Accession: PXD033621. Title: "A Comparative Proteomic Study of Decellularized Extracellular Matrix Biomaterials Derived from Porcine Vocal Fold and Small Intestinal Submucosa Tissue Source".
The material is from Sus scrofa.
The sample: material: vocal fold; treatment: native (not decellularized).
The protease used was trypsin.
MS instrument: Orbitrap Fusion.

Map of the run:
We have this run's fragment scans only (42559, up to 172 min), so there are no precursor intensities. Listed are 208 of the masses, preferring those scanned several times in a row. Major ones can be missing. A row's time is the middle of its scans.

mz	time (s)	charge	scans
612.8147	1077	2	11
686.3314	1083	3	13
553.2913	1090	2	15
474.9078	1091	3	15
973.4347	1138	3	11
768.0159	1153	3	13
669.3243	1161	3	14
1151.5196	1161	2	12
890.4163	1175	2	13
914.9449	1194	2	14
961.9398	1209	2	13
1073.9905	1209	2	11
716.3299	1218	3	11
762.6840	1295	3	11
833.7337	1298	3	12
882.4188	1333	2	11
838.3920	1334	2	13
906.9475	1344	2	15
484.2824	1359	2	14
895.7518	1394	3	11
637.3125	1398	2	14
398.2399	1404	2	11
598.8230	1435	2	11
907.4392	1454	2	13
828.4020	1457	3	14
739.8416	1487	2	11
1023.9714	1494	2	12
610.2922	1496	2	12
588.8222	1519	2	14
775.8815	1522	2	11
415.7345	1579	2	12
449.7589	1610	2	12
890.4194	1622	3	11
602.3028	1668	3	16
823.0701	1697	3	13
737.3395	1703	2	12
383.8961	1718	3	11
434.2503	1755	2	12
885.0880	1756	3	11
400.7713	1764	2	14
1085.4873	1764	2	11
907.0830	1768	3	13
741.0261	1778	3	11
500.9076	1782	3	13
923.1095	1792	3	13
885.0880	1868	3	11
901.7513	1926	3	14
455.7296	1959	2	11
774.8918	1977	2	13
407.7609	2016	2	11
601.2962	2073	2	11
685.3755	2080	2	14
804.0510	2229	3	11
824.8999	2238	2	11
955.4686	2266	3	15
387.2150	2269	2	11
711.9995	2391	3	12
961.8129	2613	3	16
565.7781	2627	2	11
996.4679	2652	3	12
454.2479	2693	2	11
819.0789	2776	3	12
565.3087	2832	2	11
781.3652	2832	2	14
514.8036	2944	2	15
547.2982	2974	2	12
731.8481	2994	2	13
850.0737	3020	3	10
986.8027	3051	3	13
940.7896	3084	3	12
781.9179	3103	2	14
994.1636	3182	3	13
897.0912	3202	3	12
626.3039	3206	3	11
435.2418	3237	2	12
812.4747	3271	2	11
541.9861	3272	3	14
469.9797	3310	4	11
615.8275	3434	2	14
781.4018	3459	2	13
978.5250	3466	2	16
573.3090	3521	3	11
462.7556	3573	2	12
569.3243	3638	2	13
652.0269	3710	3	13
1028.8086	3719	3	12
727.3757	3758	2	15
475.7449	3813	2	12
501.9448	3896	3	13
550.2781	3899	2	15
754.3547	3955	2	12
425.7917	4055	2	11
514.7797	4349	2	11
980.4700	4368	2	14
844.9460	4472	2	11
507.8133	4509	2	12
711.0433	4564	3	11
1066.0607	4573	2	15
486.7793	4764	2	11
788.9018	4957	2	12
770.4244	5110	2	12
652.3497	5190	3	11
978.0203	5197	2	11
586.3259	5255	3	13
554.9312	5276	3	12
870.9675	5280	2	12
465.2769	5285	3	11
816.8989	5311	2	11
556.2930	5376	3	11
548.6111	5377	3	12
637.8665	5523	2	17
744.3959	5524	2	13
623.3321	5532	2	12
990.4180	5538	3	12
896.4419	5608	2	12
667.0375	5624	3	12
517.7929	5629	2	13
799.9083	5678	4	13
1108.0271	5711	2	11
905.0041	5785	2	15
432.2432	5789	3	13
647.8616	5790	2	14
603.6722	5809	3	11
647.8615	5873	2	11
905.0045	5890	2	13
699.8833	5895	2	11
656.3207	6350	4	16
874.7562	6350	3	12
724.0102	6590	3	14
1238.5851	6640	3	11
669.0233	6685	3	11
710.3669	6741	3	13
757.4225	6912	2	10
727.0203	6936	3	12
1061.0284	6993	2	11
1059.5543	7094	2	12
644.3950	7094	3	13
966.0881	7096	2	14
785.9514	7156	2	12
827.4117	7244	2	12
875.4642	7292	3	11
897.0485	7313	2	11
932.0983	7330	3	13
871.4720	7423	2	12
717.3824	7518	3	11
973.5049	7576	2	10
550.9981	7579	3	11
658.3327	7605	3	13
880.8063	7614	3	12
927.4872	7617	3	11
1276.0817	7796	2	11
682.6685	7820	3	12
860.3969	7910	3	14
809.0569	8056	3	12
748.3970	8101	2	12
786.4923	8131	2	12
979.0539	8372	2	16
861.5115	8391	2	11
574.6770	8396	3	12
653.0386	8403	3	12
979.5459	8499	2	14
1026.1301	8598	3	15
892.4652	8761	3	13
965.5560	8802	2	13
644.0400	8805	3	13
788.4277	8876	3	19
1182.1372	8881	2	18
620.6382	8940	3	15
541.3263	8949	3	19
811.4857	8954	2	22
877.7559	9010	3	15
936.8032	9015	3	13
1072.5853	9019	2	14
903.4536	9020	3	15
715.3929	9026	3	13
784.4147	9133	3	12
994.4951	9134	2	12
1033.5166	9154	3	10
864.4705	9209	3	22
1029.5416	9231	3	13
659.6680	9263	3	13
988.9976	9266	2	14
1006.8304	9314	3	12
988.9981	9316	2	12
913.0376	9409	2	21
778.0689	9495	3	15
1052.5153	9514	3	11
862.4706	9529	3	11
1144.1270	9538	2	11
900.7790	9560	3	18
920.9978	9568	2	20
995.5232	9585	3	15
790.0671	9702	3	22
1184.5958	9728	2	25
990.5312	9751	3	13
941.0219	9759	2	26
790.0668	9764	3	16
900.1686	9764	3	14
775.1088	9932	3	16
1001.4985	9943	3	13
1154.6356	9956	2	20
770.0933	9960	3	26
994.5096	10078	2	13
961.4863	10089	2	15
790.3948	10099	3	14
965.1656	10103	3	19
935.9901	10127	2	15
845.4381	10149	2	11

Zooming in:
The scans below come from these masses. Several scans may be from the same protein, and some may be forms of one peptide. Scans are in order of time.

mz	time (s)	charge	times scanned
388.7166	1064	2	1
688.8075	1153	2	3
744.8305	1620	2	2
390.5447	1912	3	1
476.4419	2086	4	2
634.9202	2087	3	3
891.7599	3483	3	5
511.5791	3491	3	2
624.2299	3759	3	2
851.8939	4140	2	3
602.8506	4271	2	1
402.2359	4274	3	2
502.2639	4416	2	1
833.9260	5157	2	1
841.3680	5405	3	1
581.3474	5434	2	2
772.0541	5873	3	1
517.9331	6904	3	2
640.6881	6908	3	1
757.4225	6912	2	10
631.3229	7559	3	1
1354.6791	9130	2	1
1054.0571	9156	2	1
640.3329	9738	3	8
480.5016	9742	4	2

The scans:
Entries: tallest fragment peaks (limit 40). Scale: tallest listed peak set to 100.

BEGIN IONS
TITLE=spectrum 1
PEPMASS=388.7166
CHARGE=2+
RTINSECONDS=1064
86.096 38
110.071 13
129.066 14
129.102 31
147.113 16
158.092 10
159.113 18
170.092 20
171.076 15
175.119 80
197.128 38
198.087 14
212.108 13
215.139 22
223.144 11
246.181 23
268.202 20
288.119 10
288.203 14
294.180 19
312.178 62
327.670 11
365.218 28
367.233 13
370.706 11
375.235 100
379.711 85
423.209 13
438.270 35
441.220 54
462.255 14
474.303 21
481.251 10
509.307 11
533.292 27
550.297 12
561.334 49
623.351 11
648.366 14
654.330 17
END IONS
Fragment matches: L/I immonium 86.10 | y1-NH3 158.09 | y1 175.12 | b2-H2O 198.09 | y2 288.20 | y3 375.24 | precursor-H2O++ 379.71 | y4 474.30 | y5 561.33 | y6 648.37
Suggested sequence: QSSVSLR
Certainty: 0.99

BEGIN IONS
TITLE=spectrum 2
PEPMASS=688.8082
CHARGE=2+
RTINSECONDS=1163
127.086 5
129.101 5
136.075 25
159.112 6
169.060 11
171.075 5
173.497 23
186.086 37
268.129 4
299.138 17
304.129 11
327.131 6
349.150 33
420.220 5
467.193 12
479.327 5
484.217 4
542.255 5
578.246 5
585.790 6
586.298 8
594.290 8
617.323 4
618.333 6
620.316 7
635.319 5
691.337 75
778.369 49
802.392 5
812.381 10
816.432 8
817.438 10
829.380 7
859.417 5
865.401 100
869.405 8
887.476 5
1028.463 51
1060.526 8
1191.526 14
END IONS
Fragment matches: Y immonium 136.08 | b2-NH3 169.06 | b2 186.09 | int(YY-CO) 299.14 | int(YY) 327.13 | b3 349.15 | y4 420.22 | y6 594.29 | y7 691.34 | y8 778.37 | y9 865.40 | y10 1028.46 | y11 1191.53
Suggested sequence: ANYYSSPSSGSTR
Certainty: 0.99

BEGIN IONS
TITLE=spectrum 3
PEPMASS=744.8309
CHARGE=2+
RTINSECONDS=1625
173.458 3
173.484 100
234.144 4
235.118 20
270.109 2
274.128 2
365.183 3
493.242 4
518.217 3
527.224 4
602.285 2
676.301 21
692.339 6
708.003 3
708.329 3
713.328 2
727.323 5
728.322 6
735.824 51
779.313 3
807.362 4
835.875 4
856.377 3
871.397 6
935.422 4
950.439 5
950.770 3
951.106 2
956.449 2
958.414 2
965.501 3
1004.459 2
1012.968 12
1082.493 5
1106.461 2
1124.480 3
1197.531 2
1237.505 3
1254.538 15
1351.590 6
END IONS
Fragment matches: y2 234.14 | b2 235.12 | int(PGD) 270.11 | b3-H2O 274.13 | y3 365.18 | y5 493.24 | b11-H2O++ 518.22 | b11++ 527.22 | y14++ 676.30 | y7 692.34 | precursor-H2O++ 735.82 | b8-H2O 779.31 | y8 807.36 | y10 935.42 | y11 1082.49 | b12-H2O 1106.46 | b12 1124.48 | y12 1197.53 | b13-H2O 1237.51 | y13 1254.54 | y14 1351.59
Suggested sequence: HPGDFGADAQGAMSK
Certainty: 0.99

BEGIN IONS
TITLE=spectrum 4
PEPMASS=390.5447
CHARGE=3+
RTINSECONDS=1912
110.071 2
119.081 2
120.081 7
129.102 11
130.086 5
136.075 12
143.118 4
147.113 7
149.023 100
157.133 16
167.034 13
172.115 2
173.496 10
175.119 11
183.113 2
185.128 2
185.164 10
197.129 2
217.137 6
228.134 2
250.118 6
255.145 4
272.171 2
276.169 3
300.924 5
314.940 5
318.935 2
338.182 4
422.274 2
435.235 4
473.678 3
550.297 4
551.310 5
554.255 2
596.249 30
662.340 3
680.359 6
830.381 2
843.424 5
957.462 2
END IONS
Fragment matches: F immonium 120.08 | y1-H2O 129.10 | y1-NH3 130.09 | Y immonium 136.08 | y1 147.11 | a2 185.16 | y3 422.27 | y4 551.31 | y5-H2O 662.34 | y5 680.36 | y6 843.42 | y7 957.46
Suggested sequence: VINYEEFKK
Certainty: 0.99

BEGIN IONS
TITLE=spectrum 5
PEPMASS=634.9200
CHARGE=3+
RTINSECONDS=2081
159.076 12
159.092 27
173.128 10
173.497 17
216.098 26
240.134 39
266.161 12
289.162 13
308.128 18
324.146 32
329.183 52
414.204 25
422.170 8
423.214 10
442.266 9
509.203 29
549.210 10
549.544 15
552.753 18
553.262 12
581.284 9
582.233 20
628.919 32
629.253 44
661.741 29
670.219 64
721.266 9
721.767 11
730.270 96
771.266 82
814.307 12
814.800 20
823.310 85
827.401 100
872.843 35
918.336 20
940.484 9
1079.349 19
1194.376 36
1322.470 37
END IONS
Fragment matches: b2 159.08 | W immonium 159.09 | b3-H2O 240.13 | int(HK) 266.16 | y2 308.13 | int(WH) 324.15 | y3 422.17 | int(VWH) 423.21 | y4 509.20 | y12+++ 549.21 | y12+++ isotope 549.54 | b5 581.28 | y13+++ 582.23 | precursor-H2O+++ 628.92 | precursor-H2O+++ isotope 629.25 | y10++ 661.74 | y5 670.22 | y11-H2O++ 721.27 | y11-H2O++ isotope 721.77 | y11++ 730.27 | y6 771.27 | y12-H2O++ 814.31 | y12-NH3++ 814.80 | y12++ 823.31 | y13++ 872.84 | y7 918.34 | y8 1079.35 | y9 1194.38 | y10 1322.47
Suggested sequence: GTVWHKDC(+58.01)FTC(+58.01)SNC(+58.01)K
Certainty: 0.99

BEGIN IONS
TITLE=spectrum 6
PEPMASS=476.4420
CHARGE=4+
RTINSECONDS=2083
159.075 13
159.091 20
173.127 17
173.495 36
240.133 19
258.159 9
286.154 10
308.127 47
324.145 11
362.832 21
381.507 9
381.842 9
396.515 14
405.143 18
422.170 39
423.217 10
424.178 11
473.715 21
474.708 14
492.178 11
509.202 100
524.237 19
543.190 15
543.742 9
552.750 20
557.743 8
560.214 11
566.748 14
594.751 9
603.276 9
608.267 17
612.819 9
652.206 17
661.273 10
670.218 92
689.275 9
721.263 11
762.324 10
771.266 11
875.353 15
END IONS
The same neutral mass as scan 5, in a different charge state and at about the same time. The peaks in common include that scan's b2, y2, y3, y4, y5 and y6.
Fragment matches: b2 159.08 | W immonium 159.09 | b3-H2O 240.13 | int(VW-CO) 258.16 | int(VW) 286.15 | y2 308.13 | int(WH) 324.15 | y3-NH3 405.14 | y3 422.17 | int(VWH) 423.22 | y4-NH3 492.18 | y4 509.20 | b9-H2O++ 557.74 | b9++ 566.75 | b10-H2O++ 608.27 | y5-H2O 652.21 | y5 670.22 | y11-H2O++ 721.26 | y6 771.27
Suggested sequence: GTVWHKDC(+58.01)FTC(+58.01)SNC(+58.01)K
Certainty: 0.90

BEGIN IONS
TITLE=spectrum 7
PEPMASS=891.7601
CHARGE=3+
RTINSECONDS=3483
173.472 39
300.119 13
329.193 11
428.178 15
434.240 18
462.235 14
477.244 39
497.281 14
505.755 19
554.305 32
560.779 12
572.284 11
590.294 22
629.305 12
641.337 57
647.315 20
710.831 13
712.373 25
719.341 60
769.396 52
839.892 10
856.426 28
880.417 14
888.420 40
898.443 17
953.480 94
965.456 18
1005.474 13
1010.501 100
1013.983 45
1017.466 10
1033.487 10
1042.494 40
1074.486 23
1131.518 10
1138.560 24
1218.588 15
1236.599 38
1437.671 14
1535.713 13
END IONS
Fragment matches: none made
Suggested sequence: no peptide assigned

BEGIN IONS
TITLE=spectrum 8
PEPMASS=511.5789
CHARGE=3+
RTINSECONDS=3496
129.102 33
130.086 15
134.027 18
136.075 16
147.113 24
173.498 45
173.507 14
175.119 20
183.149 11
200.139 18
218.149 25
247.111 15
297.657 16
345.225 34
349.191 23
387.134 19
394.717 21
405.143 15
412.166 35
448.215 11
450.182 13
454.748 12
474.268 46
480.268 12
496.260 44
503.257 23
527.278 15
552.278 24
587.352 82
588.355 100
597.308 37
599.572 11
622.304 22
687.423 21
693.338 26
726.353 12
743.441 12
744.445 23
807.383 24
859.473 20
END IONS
Fragment matches: y1-H2O 129.10 | y1-NH3 130.09 | a1 134.03 | y1 147.11 | y2-H2O 200.14 | y2 218.15 | a2 247.11 | y3 349.19 | b3 412.17 | y4 496.26 | y10-H2O++ 552.28 | y5 597.31 | b5 622.30 | b6 693.34 | y6 726.35 | b7 807.38
Suggested sequence: C(+58.01)LHPLANETFMAK
Certainty: 0.99

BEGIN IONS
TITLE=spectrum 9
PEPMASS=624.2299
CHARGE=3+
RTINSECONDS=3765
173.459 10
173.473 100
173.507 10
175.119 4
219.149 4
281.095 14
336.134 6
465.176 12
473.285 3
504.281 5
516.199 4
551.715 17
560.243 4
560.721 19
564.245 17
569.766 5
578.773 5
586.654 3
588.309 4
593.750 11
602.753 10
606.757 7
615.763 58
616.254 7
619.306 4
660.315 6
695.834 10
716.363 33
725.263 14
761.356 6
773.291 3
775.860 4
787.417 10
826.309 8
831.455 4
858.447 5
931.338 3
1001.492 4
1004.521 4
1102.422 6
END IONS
Fragment matches: y1 175.12 | a2 281.10 | y2 336.13 | y3 465.18 | y4 564.25 | y5 725.26 | y12-NH3++ 773.29 | y6 826.31 | b7 931.34
Suggested sequence: C(+58.01)FDKFC(+58.01)ANTC(+58.01)VEC(+58.01)R
Certainty: 0.99

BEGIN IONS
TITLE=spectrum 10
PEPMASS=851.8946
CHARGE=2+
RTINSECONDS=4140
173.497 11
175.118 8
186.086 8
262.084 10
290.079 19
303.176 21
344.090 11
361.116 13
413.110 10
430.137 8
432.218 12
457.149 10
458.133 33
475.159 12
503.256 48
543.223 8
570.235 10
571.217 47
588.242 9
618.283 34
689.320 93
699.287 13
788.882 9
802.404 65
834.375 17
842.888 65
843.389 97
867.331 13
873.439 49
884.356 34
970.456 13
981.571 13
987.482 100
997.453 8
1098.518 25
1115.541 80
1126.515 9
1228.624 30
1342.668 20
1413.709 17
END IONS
Fragment matches: y1 175.12 | int(AN) 186.09 | a2 262.08 | b2 290.08 | y2 303.18 | b3-NH3 344.09 | b3 361.12 | y3 432.22 | b4-H2O 457.15 | b4-NH3 458.13 | b4 475.16 | y4 503.26 | b5-H2O 570.24 | b5-NH3 571.22 | b5 588.24 | y5 618.28 | y6 689.32 | y7 802.40 | precursor-H2O++ 842.89 | precursor-H2O++ isotope 843.39 | y8 873.44 | b8-NH3 884.36 | y9-NH3 970.46 | y9 987.48 | y10-NH3 1098.52 | y10 1115.54 | y11 1228.62 | y12 1342.67 | y13 1413.71
Suggested sequence: QC(+58.01)ANLQNAIADAEQR
Certainty: 0.99

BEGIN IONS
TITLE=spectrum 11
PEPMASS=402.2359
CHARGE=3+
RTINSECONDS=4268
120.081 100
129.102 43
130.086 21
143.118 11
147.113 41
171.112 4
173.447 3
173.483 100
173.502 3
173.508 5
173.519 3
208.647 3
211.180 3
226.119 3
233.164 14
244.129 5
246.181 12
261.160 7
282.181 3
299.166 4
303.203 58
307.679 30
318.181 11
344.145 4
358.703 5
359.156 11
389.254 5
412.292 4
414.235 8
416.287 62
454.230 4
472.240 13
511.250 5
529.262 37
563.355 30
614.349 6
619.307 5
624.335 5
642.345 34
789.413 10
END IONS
Fragment matches: F immonium 120.08 | y1-H2O 129.10 | y1-NH3 130.09 | a2 143.12 | y1 147.11 | b2 171.11 | y4++ 208.65 | int(LF-CO) 233.16 | int(KD) 244.13 | y2 246.18 | int(LF) 261.16 | y5++ 282.18 | y3 303.20 | int(FLG) 318.18 | int(DDL) 344.15 | int(KDD) 359.16 | b4 414.24 | y4 416.29 | int(LKDD) 472.24 | b5-H2O 511.25 | b5 529.26 | y5 563.36 | a6 614.35 | b6-H2O 624.34 | b6 642.35 | b7 789.41
Suggested sequence: GLKDDLFLGVK
Certainty: 0.99

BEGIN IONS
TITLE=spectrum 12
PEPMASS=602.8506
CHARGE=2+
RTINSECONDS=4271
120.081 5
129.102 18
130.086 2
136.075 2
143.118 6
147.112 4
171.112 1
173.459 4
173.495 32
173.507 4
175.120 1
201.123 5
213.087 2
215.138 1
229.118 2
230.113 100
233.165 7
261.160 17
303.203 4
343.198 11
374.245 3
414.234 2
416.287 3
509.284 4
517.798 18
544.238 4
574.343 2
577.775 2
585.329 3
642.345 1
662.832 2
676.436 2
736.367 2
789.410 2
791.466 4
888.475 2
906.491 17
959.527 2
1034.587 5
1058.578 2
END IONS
Same neutral mass as scan 11, at another charge and at about the same time. The peaks in common include that scan's b2, b4, b6, b7, y1, y3 and y4.
Fragment matches: F immonium 120.08 | y1-H2O 129.10 | y1-NH3 130.09 | a2 143.12 | y1 147.11 | b2 171.11 | y3 303.20 | int(LFL) 374.25 | b4 414.23 | y4 416.29 | y9-NH3++ 509.28 | y9++ 517.80 | y10++ 574.34 | b6 642.35 | y6 676.44 | b7 789.41 | y7 791.47 | y8-H2O 888.48 | y8 906.49 | b9 959.53 | y9 1034.59 | b10 1058.58
Suggested sequence: GLKDDLFLGVK
Certainty: 0.99

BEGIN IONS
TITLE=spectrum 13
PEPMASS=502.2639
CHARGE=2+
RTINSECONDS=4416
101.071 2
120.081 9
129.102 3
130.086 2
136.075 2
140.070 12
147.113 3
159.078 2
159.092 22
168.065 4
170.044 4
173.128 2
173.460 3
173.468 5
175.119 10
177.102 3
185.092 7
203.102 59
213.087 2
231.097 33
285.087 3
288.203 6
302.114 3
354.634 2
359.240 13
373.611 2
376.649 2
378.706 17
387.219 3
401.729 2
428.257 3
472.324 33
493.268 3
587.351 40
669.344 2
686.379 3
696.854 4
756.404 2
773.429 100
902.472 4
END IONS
Fragment matches: W immonium 159.09 | y1 175.12 | a2 203.10 | b2-H2O 213.09 | b2 231.10 | y2 288.20 | int(WD) 302.11 | y3 359.24 | y6-NH3++ 378.71 | y6++ 387.22 | y4 472.32 | y5 587.35 | y6-NH3 756.40 | y6 773.43 | y7 902.47
Suggested sequence: TEWDLALR
Certainty: 0.99

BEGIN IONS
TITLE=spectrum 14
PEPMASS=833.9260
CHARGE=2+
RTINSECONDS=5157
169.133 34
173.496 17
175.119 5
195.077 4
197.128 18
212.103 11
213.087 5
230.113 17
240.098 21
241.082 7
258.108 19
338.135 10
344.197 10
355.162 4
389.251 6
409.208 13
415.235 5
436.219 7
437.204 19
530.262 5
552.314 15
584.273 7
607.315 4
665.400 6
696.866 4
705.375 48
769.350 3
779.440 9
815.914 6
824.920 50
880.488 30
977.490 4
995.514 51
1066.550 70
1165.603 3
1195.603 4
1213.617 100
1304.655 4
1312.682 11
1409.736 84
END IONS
Fragment matches: int(PV-CO) 169.13 | y1 175.12 | int(PV) 197.13 | a2 230.11 | b2-H2O 240.10 | b2-NH3 241.08 | b2 258.11 | b3-NH3 338.14 | int(PVF) 344.20 | b3 355.16 | y3 389.25 | int(PVFA) 415.24 | b4-H2O 436.22 | b4-NH3 437.20 | int(PVFAD) 530.26 | y4 552.31 | b5-NH3 584.27 | y10++ 607.32 | y5 665.40 | y12-NH3++ 696.87 | y12++ 705.38 | b7-H2O 769.35 | y6 779.44 | precursor-H2O++ 824.92 | y7 880.49 | y8 995.51 | y9 1066.55 | y10-H2O 1195.60 | y10 1213.62 | y11 1312.68 | y12 1409.74
Suggested sequence: QEPVFADTNIYTLR
Certainty: 0.99

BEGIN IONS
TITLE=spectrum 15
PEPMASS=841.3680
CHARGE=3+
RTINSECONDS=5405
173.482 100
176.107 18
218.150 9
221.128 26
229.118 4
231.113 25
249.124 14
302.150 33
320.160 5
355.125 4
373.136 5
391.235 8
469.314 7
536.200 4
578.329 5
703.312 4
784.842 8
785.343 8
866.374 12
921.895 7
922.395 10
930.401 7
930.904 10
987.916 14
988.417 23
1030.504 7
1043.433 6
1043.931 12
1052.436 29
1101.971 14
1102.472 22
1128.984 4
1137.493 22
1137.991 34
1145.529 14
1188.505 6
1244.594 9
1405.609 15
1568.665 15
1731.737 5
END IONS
Fragment matches: y2 218.15 | a2 221.13 | int(VE) 229.12 | b2-H2O 231.11 | b2 249.12 | b3-H2O 302.15 | b3 320.16 | int(EDQ-H2O) 355.13 | int(EDQ) 373.14 | int(EDQY) 536.20 | y5 578.33 | y11++ 703.31 | y12++ 784.84 | y12++ isotope 785.34 | y13++ 866.37 | y14-NH3++ 921.90 | y14-NH3++ isotope 922.40 | y14++ 930.40 | y14++ isotope 930.90 | y15++ 987.92 | y15++ isotope 988.42 | y8 1030.50 | y16-H2O++ 1043.43 | y16-NH3++ 1043.93 | y16++ 1052.44 | y17++ 1101.97 | y17++ isotope 1102.47 | y18-NH3++ 1128.98 | y18++ 1137.49 | y18++ isotope 1137.99 | y9 1145.53 | b19++ 1188.51 | y10 1244.59 | y11 1405.61 | y12 1568.67 | y13 1731.74
Suggested sequence: FTAVEDQYYC(+58.01)VDC(+58.01)YKNFVAK
Certainty: 0.99

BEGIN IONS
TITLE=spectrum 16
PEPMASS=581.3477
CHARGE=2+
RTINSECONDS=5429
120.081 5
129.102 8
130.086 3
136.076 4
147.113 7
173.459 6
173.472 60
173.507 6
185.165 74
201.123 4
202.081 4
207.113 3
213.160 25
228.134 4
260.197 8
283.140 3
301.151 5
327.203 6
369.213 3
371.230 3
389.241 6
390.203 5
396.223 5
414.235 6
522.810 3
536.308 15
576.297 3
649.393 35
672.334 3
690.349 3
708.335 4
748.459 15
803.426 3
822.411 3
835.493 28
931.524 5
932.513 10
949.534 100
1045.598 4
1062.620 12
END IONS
Fragment matches: F immonium 120.08 | y1-H2O 129.10 | y1-NH3 130.09 | y1 147.11 | a2 185.17 | int(NS) 202.08 | b2 213.16 | int(LN) 228.13 | y2 260.20 | int(NSV-H2O) 283.14 | int(NSV) 301.15 | b3 327.20 | y3-H2O 371.23 | y3 389.24 | int(LFE) 390.20 | b4-H2O 396.22 | b4 414.24 | y9-H2O++ 522.81 | y4 536.31 | y5 649.39 | y6 748.46 | y7 835.49 | y8-H2O 931.52 | y8-NH3 932.51 | y8 949.53 | y9-NH3 1045.60 | y9 1062.62
Suggested sequence: VLNSVLFELK
Certainty: 0.99

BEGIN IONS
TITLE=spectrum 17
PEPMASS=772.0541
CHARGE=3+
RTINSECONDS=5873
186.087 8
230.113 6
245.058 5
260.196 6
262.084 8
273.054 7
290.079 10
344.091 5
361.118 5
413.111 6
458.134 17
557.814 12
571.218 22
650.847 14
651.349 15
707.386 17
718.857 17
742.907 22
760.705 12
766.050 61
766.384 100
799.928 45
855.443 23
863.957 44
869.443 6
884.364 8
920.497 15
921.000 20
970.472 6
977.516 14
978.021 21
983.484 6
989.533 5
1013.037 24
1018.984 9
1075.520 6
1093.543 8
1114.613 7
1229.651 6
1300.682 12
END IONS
Relative to scan 10, the neutral mass is about 611.37 Da heavier. The peaks in common include scan 10's b2 and b3. Moved by the same mass: scan 10's y4 to 1114.61 (y10 here), y5 to 1229.65 (y11 here), y6 to 1300.68 (y12 here).
Fragment matches: int(AN) 186.09 | y2 260.20 | a2 262.08 | b2-NH3 273.05 | b2 290.08 | b3-NH3 344.09 | b3 361.12 | b4-NH3 458.13 | y10++ 557.81 | b5-NH3 571.22 | y12++ 650.85 | y12++ isotope 651.35 | y13++ 707.39 | y14++ 742.91 | precursor-H2O+++ 766.05 | precursor-NH3+++ 766.38 | y15++ 799.93 | y16-NH3++ 855.44 | y16++ 863.96 | b8-NH3 884.36 | y17++ 920.50 | y17++ isotope 921.00 | y18++ 977.52 | y18++ isotope 978.02 | y19++ 1013.04 | b19-H2O++ 1018.98 | b20-H2O++ 1075.52 | y20++ 1093.54 | y10 1114.61 | y11 1229.65 | y12 1300.68
Suggested sequence: QC(+58.01)ANLQNAIADAEQRGELALK
Certainty: 0.99

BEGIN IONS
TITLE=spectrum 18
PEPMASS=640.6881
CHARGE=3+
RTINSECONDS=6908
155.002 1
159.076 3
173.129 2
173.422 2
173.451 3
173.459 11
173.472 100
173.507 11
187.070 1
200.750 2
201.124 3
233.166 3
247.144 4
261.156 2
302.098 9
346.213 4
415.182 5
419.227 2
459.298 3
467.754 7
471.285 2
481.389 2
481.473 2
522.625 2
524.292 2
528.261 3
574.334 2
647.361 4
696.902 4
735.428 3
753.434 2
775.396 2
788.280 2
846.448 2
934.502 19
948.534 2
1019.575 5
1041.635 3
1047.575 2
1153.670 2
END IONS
Fragment matches: a2 159.08 | b2 187.07 | b3 302.10 | int(VFV) 346.21 | b4 415.18 | y6++ 419.23 | int(LVFV) 459.30 | y7++ 467.75 | y8++ 524.29 | b5 528.26 | y10++ 647.36 | y11++ 696.90 | y12++ 753.43 | y7 934.50 | y8 1047.58
Suggested sequence: DADLLVFVIPHQFIHR
Certainty: 0.99

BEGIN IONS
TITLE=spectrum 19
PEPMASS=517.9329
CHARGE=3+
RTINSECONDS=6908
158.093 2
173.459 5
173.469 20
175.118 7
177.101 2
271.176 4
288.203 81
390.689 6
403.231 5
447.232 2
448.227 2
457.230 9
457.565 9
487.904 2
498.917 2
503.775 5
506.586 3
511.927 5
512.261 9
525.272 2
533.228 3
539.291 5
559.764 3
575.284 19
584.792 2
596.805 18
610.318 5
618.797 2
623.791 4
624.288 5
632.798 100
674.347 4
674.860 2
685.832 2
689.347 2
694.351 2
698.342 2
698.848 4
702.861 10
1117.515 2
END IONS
Fragment matches: y1-NH3 158.09 | y1 175.12 | a2 177.10 | y2-NH3 271.18 | y2 288.20 | y3 403.23 | y7++ 448.23 | precursor-H2O+++ 511.93 | precursor-NH3+++ 512.26 | y9++ 525.27 | y11++ 610.32 | y12++ 674.35 | y13-NH3++ 694.35 | y13++ 702.86
Suggested sequence: FGQGLGPILLDDLR with a calcium ion in place of two protons (+37.947 Da) (unlocalised)
Certainty: 0.90

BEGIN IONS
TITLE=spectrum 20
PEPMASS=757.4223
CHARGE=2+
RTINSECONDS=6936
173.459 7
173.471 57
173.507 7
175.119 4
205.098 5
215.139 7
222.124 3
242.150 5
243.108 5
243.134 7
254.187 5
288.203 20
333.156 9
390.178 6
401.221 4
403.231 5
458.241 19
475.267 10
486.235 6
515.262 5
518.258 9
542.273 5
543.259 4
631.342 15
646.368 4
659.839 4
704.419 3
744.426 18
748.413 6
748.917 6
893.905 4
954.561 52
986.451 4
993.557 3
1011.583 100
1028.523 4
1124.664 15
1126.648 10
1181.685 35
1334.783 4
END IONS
Compared with scan 19, this peptide measures about 37.95 Da lighter. Recurring here: scan 19's y1, y2 and y3.
Fragment matches: y1 175.12 | b2 205.10 | int(GQG) 243.11 | y2 288.20 | b3 333.16 | b4 390.18 | y3 403.23 | b5-NH3 486.24 | y4 518.26 | b6-H2O 542.27 | b6-NH3 543.26 | y5 631.34 | y12-H2O++ 646.37 | y6 744.43 | precursor-H2O++ 748.41 | precursor-NH3++ 748.92 | y8 954.56 | y9 1011.58 | y10 1124.66 | y11 1181.69
Suggested sequence: FGQGLGPILLDDLR
Certainty: 0.99

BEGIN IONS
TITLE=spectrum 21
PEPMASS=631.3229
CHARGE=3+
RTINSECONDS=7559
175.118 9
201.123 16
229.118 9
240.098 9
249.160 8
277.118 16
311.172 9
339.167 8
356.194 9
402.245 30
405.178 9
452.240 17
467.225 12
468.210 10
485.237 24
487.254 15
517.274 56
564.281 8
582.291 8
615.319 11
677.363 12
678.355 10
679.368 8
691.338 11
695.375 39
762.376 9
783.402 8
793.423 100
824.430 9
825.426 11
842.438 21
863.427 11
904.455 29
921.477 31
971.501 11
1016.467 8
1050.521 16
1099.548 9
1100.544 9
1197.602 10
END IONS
Fragment matches: y1 175.12 | int(DL-CO) 201.12 | int(DL) 229.12 | int(FE) 277.12 | b3-NH3 339.17 | b3 356.19 | int(FEQ) 405.18 | y7-H2O++ 452.24 | b4-H2O 467.23 | b4-NH3 468.21 | b4 485.24 | int(EPLF) 487.25 | y4 517.27 | b5-H2O 564.28 | b5 582.29 | int(PLFEQ) 615.32 | b6-H2O 677.36 | b6-NH3 678.36 | b6 695.38 | y6 793.42 | b7-H2O 824.43 | y13++ 825.43 | b7 842.44 | y7-NH3 904.46 | y7 921.48 | b8 971.50 | y8 1050.52 | b9 1099.55 | b9 isotope 1100.54 | y9 1197.60
Suggested sequence: QNLEPLFEQYINDLR
Certainty: 0.98

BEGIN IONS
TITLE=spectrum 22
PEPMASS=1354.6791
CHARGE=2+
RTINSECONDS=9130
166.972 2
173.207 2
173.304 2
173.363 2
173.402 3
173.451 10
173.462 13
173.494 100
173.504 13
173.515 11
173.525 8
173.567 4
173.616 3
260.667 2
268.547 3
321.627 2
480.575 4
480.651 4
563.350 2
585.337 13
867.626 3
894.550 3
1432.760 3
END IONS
Fragment matches: y5 585.34 | y8 894.55 | y13 1432.76
Suggested sequence: VLLSIC(+58.01)SLLC(+58.01)DPNPDDPLVPEIAR
Certainty: 0.60
Alternatives: something unlisted (0.40)

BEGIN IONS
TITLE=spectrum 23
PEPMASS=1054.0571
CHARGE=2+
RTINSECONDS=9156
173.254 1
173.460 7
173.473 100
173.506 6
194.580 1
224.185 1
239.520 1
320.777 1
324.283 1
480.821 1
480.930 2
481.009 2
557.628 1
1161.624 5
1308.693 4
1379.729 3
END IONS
Fragment matches: y11 1161.62 | y12 1308.69 | y13 1379.73
Suggested sequence: VESADLLAFPAYLLGIDSGR
Certainty: 0.60
Alternatives: something unlisted (0.40)

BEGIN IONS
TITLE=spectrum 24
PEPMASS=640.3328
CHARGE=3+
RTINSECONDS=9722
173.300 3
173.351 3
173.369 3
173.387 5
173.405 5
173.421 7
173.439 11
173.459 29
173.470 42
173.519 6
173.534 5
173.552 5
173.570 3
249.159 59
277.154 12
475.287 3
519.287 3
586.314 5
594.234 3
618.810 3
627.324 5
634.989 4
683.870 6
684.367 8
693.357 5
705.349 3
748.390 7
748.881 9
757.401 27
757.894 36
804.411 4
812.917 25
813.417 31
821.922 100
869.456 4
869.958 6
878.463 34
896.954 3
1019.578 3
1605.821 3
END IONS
Fragment matches: none made
Suggested sequence: not identified

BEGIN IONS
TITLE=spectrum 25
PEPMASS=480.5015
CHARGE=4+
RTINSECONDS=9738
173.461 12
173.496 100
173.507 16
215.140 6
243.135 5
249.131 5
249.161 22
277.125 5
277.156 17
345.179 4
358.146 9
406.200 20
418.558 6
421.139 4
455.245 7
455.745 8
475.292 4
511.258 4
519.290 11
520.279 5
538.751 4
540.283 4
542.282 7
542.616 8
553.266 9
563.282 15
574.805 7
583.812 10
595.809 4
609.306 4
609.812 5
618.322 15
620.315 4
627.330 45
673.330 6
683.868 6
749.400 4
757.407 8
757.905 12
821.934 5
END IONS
Fragment matches: a2 249.16 | b2 277.16 | y3-NH3 345.18 | b3 406.20 | y4 475.29 | b4 553.27 | y10-H2O++ 574.81 | y10++ 583.81 | y11-H2O++ 618.32 | y11++ 627.33 | y12++ 683.87 | y13++ 757.41 | y13++ isotope 757.91 | y14++ 821.93
Suggested sequence: YLEFISEAIIQVLQSK with a calcium ion in place of two protons (+37.947 Da); the site is not settled
Certainty: 0.40
Alternatives: something unlisted (0.60)

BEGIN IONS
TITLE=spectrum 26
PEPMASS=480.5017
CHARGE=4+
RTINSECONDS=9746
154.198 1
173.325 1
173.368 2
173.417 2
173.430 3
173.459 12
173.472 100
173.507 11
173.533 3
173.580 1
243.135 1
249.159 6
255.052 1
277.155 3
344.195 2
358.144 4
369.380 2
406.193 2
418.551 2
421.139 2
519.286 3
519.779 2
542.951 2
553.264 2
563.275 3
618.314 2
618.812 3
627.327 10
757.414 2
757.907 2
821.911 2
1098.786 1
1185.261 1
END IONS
Fragment matches: a2 249.16 | b2 277.16 | y3-H2O 344.20 | b3 406.19 | b4 553.26 | y11-H2O++ 618.31 | y11-NH3++ 618.81 | y11++ 627.33 | y13++ 757.41 | y14++ 821.91
Suggested sequence: YLEFISEAIIQVLQSK plus a calcium ion in place of two protons (+37.947 Da), site not determined
Certainty: 0.40
Alternatives: something unlisted (0.60)

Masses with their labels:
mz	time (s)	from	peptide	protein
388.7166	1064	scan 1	QSSVSLR	Keratin, type II cytoskeletal 5 (A0A4X1WBQ8) (or a close relative)
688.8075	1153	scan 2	ANYYSSPSSGSTR	DMBT1
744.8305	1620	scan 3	HPGDFGADAQGAMSK	MB
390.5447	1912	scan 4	VINYEEFKK	TPPP3
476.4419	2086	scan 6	GTVWHKDC(+58.01)FTC(+58.01)SNC(+58.01)K	Four and a half LIM domains protein 1 (F6PXR6)
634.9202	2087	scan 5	GTVWHKDC(+58.01)FTC(+58.01)SNC(+58.01)K	Four and a half LIM domains protein 1 (F6PXR6)
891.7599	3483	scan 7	unassigned	-
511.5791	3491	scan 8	C(+58.01)LHPLANETFMAK	Four and a half LIM domains protein 1 (F6PXR6)
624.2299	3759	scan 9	C(+58.01)FDKFC(+58.01)ANTC(+58.01)VEC(+58.01)R	Four and a half LIM domains protein 1 (F6PXR6)
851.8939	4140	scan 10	QC(+58.01)ANLQNAIADAEQR	Keratin, type II cytoskeletal 5 (A0A4X1WBQ8) (or a close relative)
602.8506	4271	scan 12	GLKDDLFLGVK	[histone H3]-lysine(4) N-trimethyltransferase (A0A4X1W4Q5)
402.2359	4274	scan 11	GLKDDLFLGVK	[histone H3]-lysine(4) N-trimethyltransferase (A0A4X1W4Q5)
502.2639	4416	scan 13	TEWDLALR	DMBT1
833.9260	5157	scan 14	QEPVFADTNIYTLR	[histone H3]-lysine(4) N-trimethyltransferase (A0A4X1W4Q5)
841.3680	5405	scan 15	FTAVEDQYYC(+58.01)VDC(+58.01)YKNFVAK	Four and a half LIM domains protein 1 (F6PXR6)
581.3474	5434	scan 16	VLNSVLFELK	Angiotensinogen (A0A8D0SIG4)
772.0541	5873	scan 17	QC(+58.01)ANLQNAIADAEQRGELALK	Keratin, type II cytoskeletal 5 (A0A4X1WBQ8) (or a close relative)
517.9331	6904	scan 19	FGQGLGPILLDDLR + a calcium ion in place of two protons (+37.947 Da) (site open)	DMBT1
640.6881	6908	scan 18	DADLLVFVIPHQFIHR	Glycerol-3-phosphate dehydrogenase [NAD(+)] (A0A8D1VXZ8)
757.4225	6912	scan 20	FGQGLGPILLDDLR	DMBT1
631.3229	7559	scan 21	QNLEPLFEQYINDLR	Keratin, type II cytoskeletal 5 (A0A4X1WBQ8) (or a close relative)
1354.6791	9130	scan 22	VLLSIC(+58.01)SLLC(+58.01)DPNPDDPLVPEIAR (uncertain)	Ubiquitin conjugating enzyme E2 D3 (A0A8D1Y5Y1), if the peptide is right
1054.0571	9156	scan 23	VESADLLAFPAYLLGIDSGR (uncertain)	MYO1F, if the peptide is right
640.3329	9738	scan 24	unassigned	-
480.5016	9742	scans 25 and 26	YLEFISEAIIQVLQSK + a calcium ion in place of two protons (+37.947 Da) (site open) (only a guess)	MB, if the peptide is right

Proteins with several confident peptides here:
- Scans 1, 10, 17 and 21: 4 peptides of Keratin, type II cytoskeletal 5 (A0A4X1WBQ8). These scans cover residues 4-10, 218-232 and 411-431 of its 602 residues. 1 of the peptides could also come from a close relative.
- Scans 2, 13, 19 and 20: 3 peptides of Scavenger receptor cysteine-rich domain-containing protein DMBT1 (DMBT1, Q4A3R3). These scans cover residues 78-85, 139-152 and 856-868 of its 1204 residues.
- Scans 5, 6, 8, 9 and 15: 4 peptides of Four and a half LIM domains protein 1 (F6PXR6). These scans cover residues 75-88, 115-127, 163-177 and 244-263 of its 324 residues.
- Scans 11, 12 and 14: 2 peptides of [histone H3]-lysine(4) N-trimethyltransferase (A0A4X1W4Q5). These scans cover residues 282-292 and 339-352 of its 490 residues.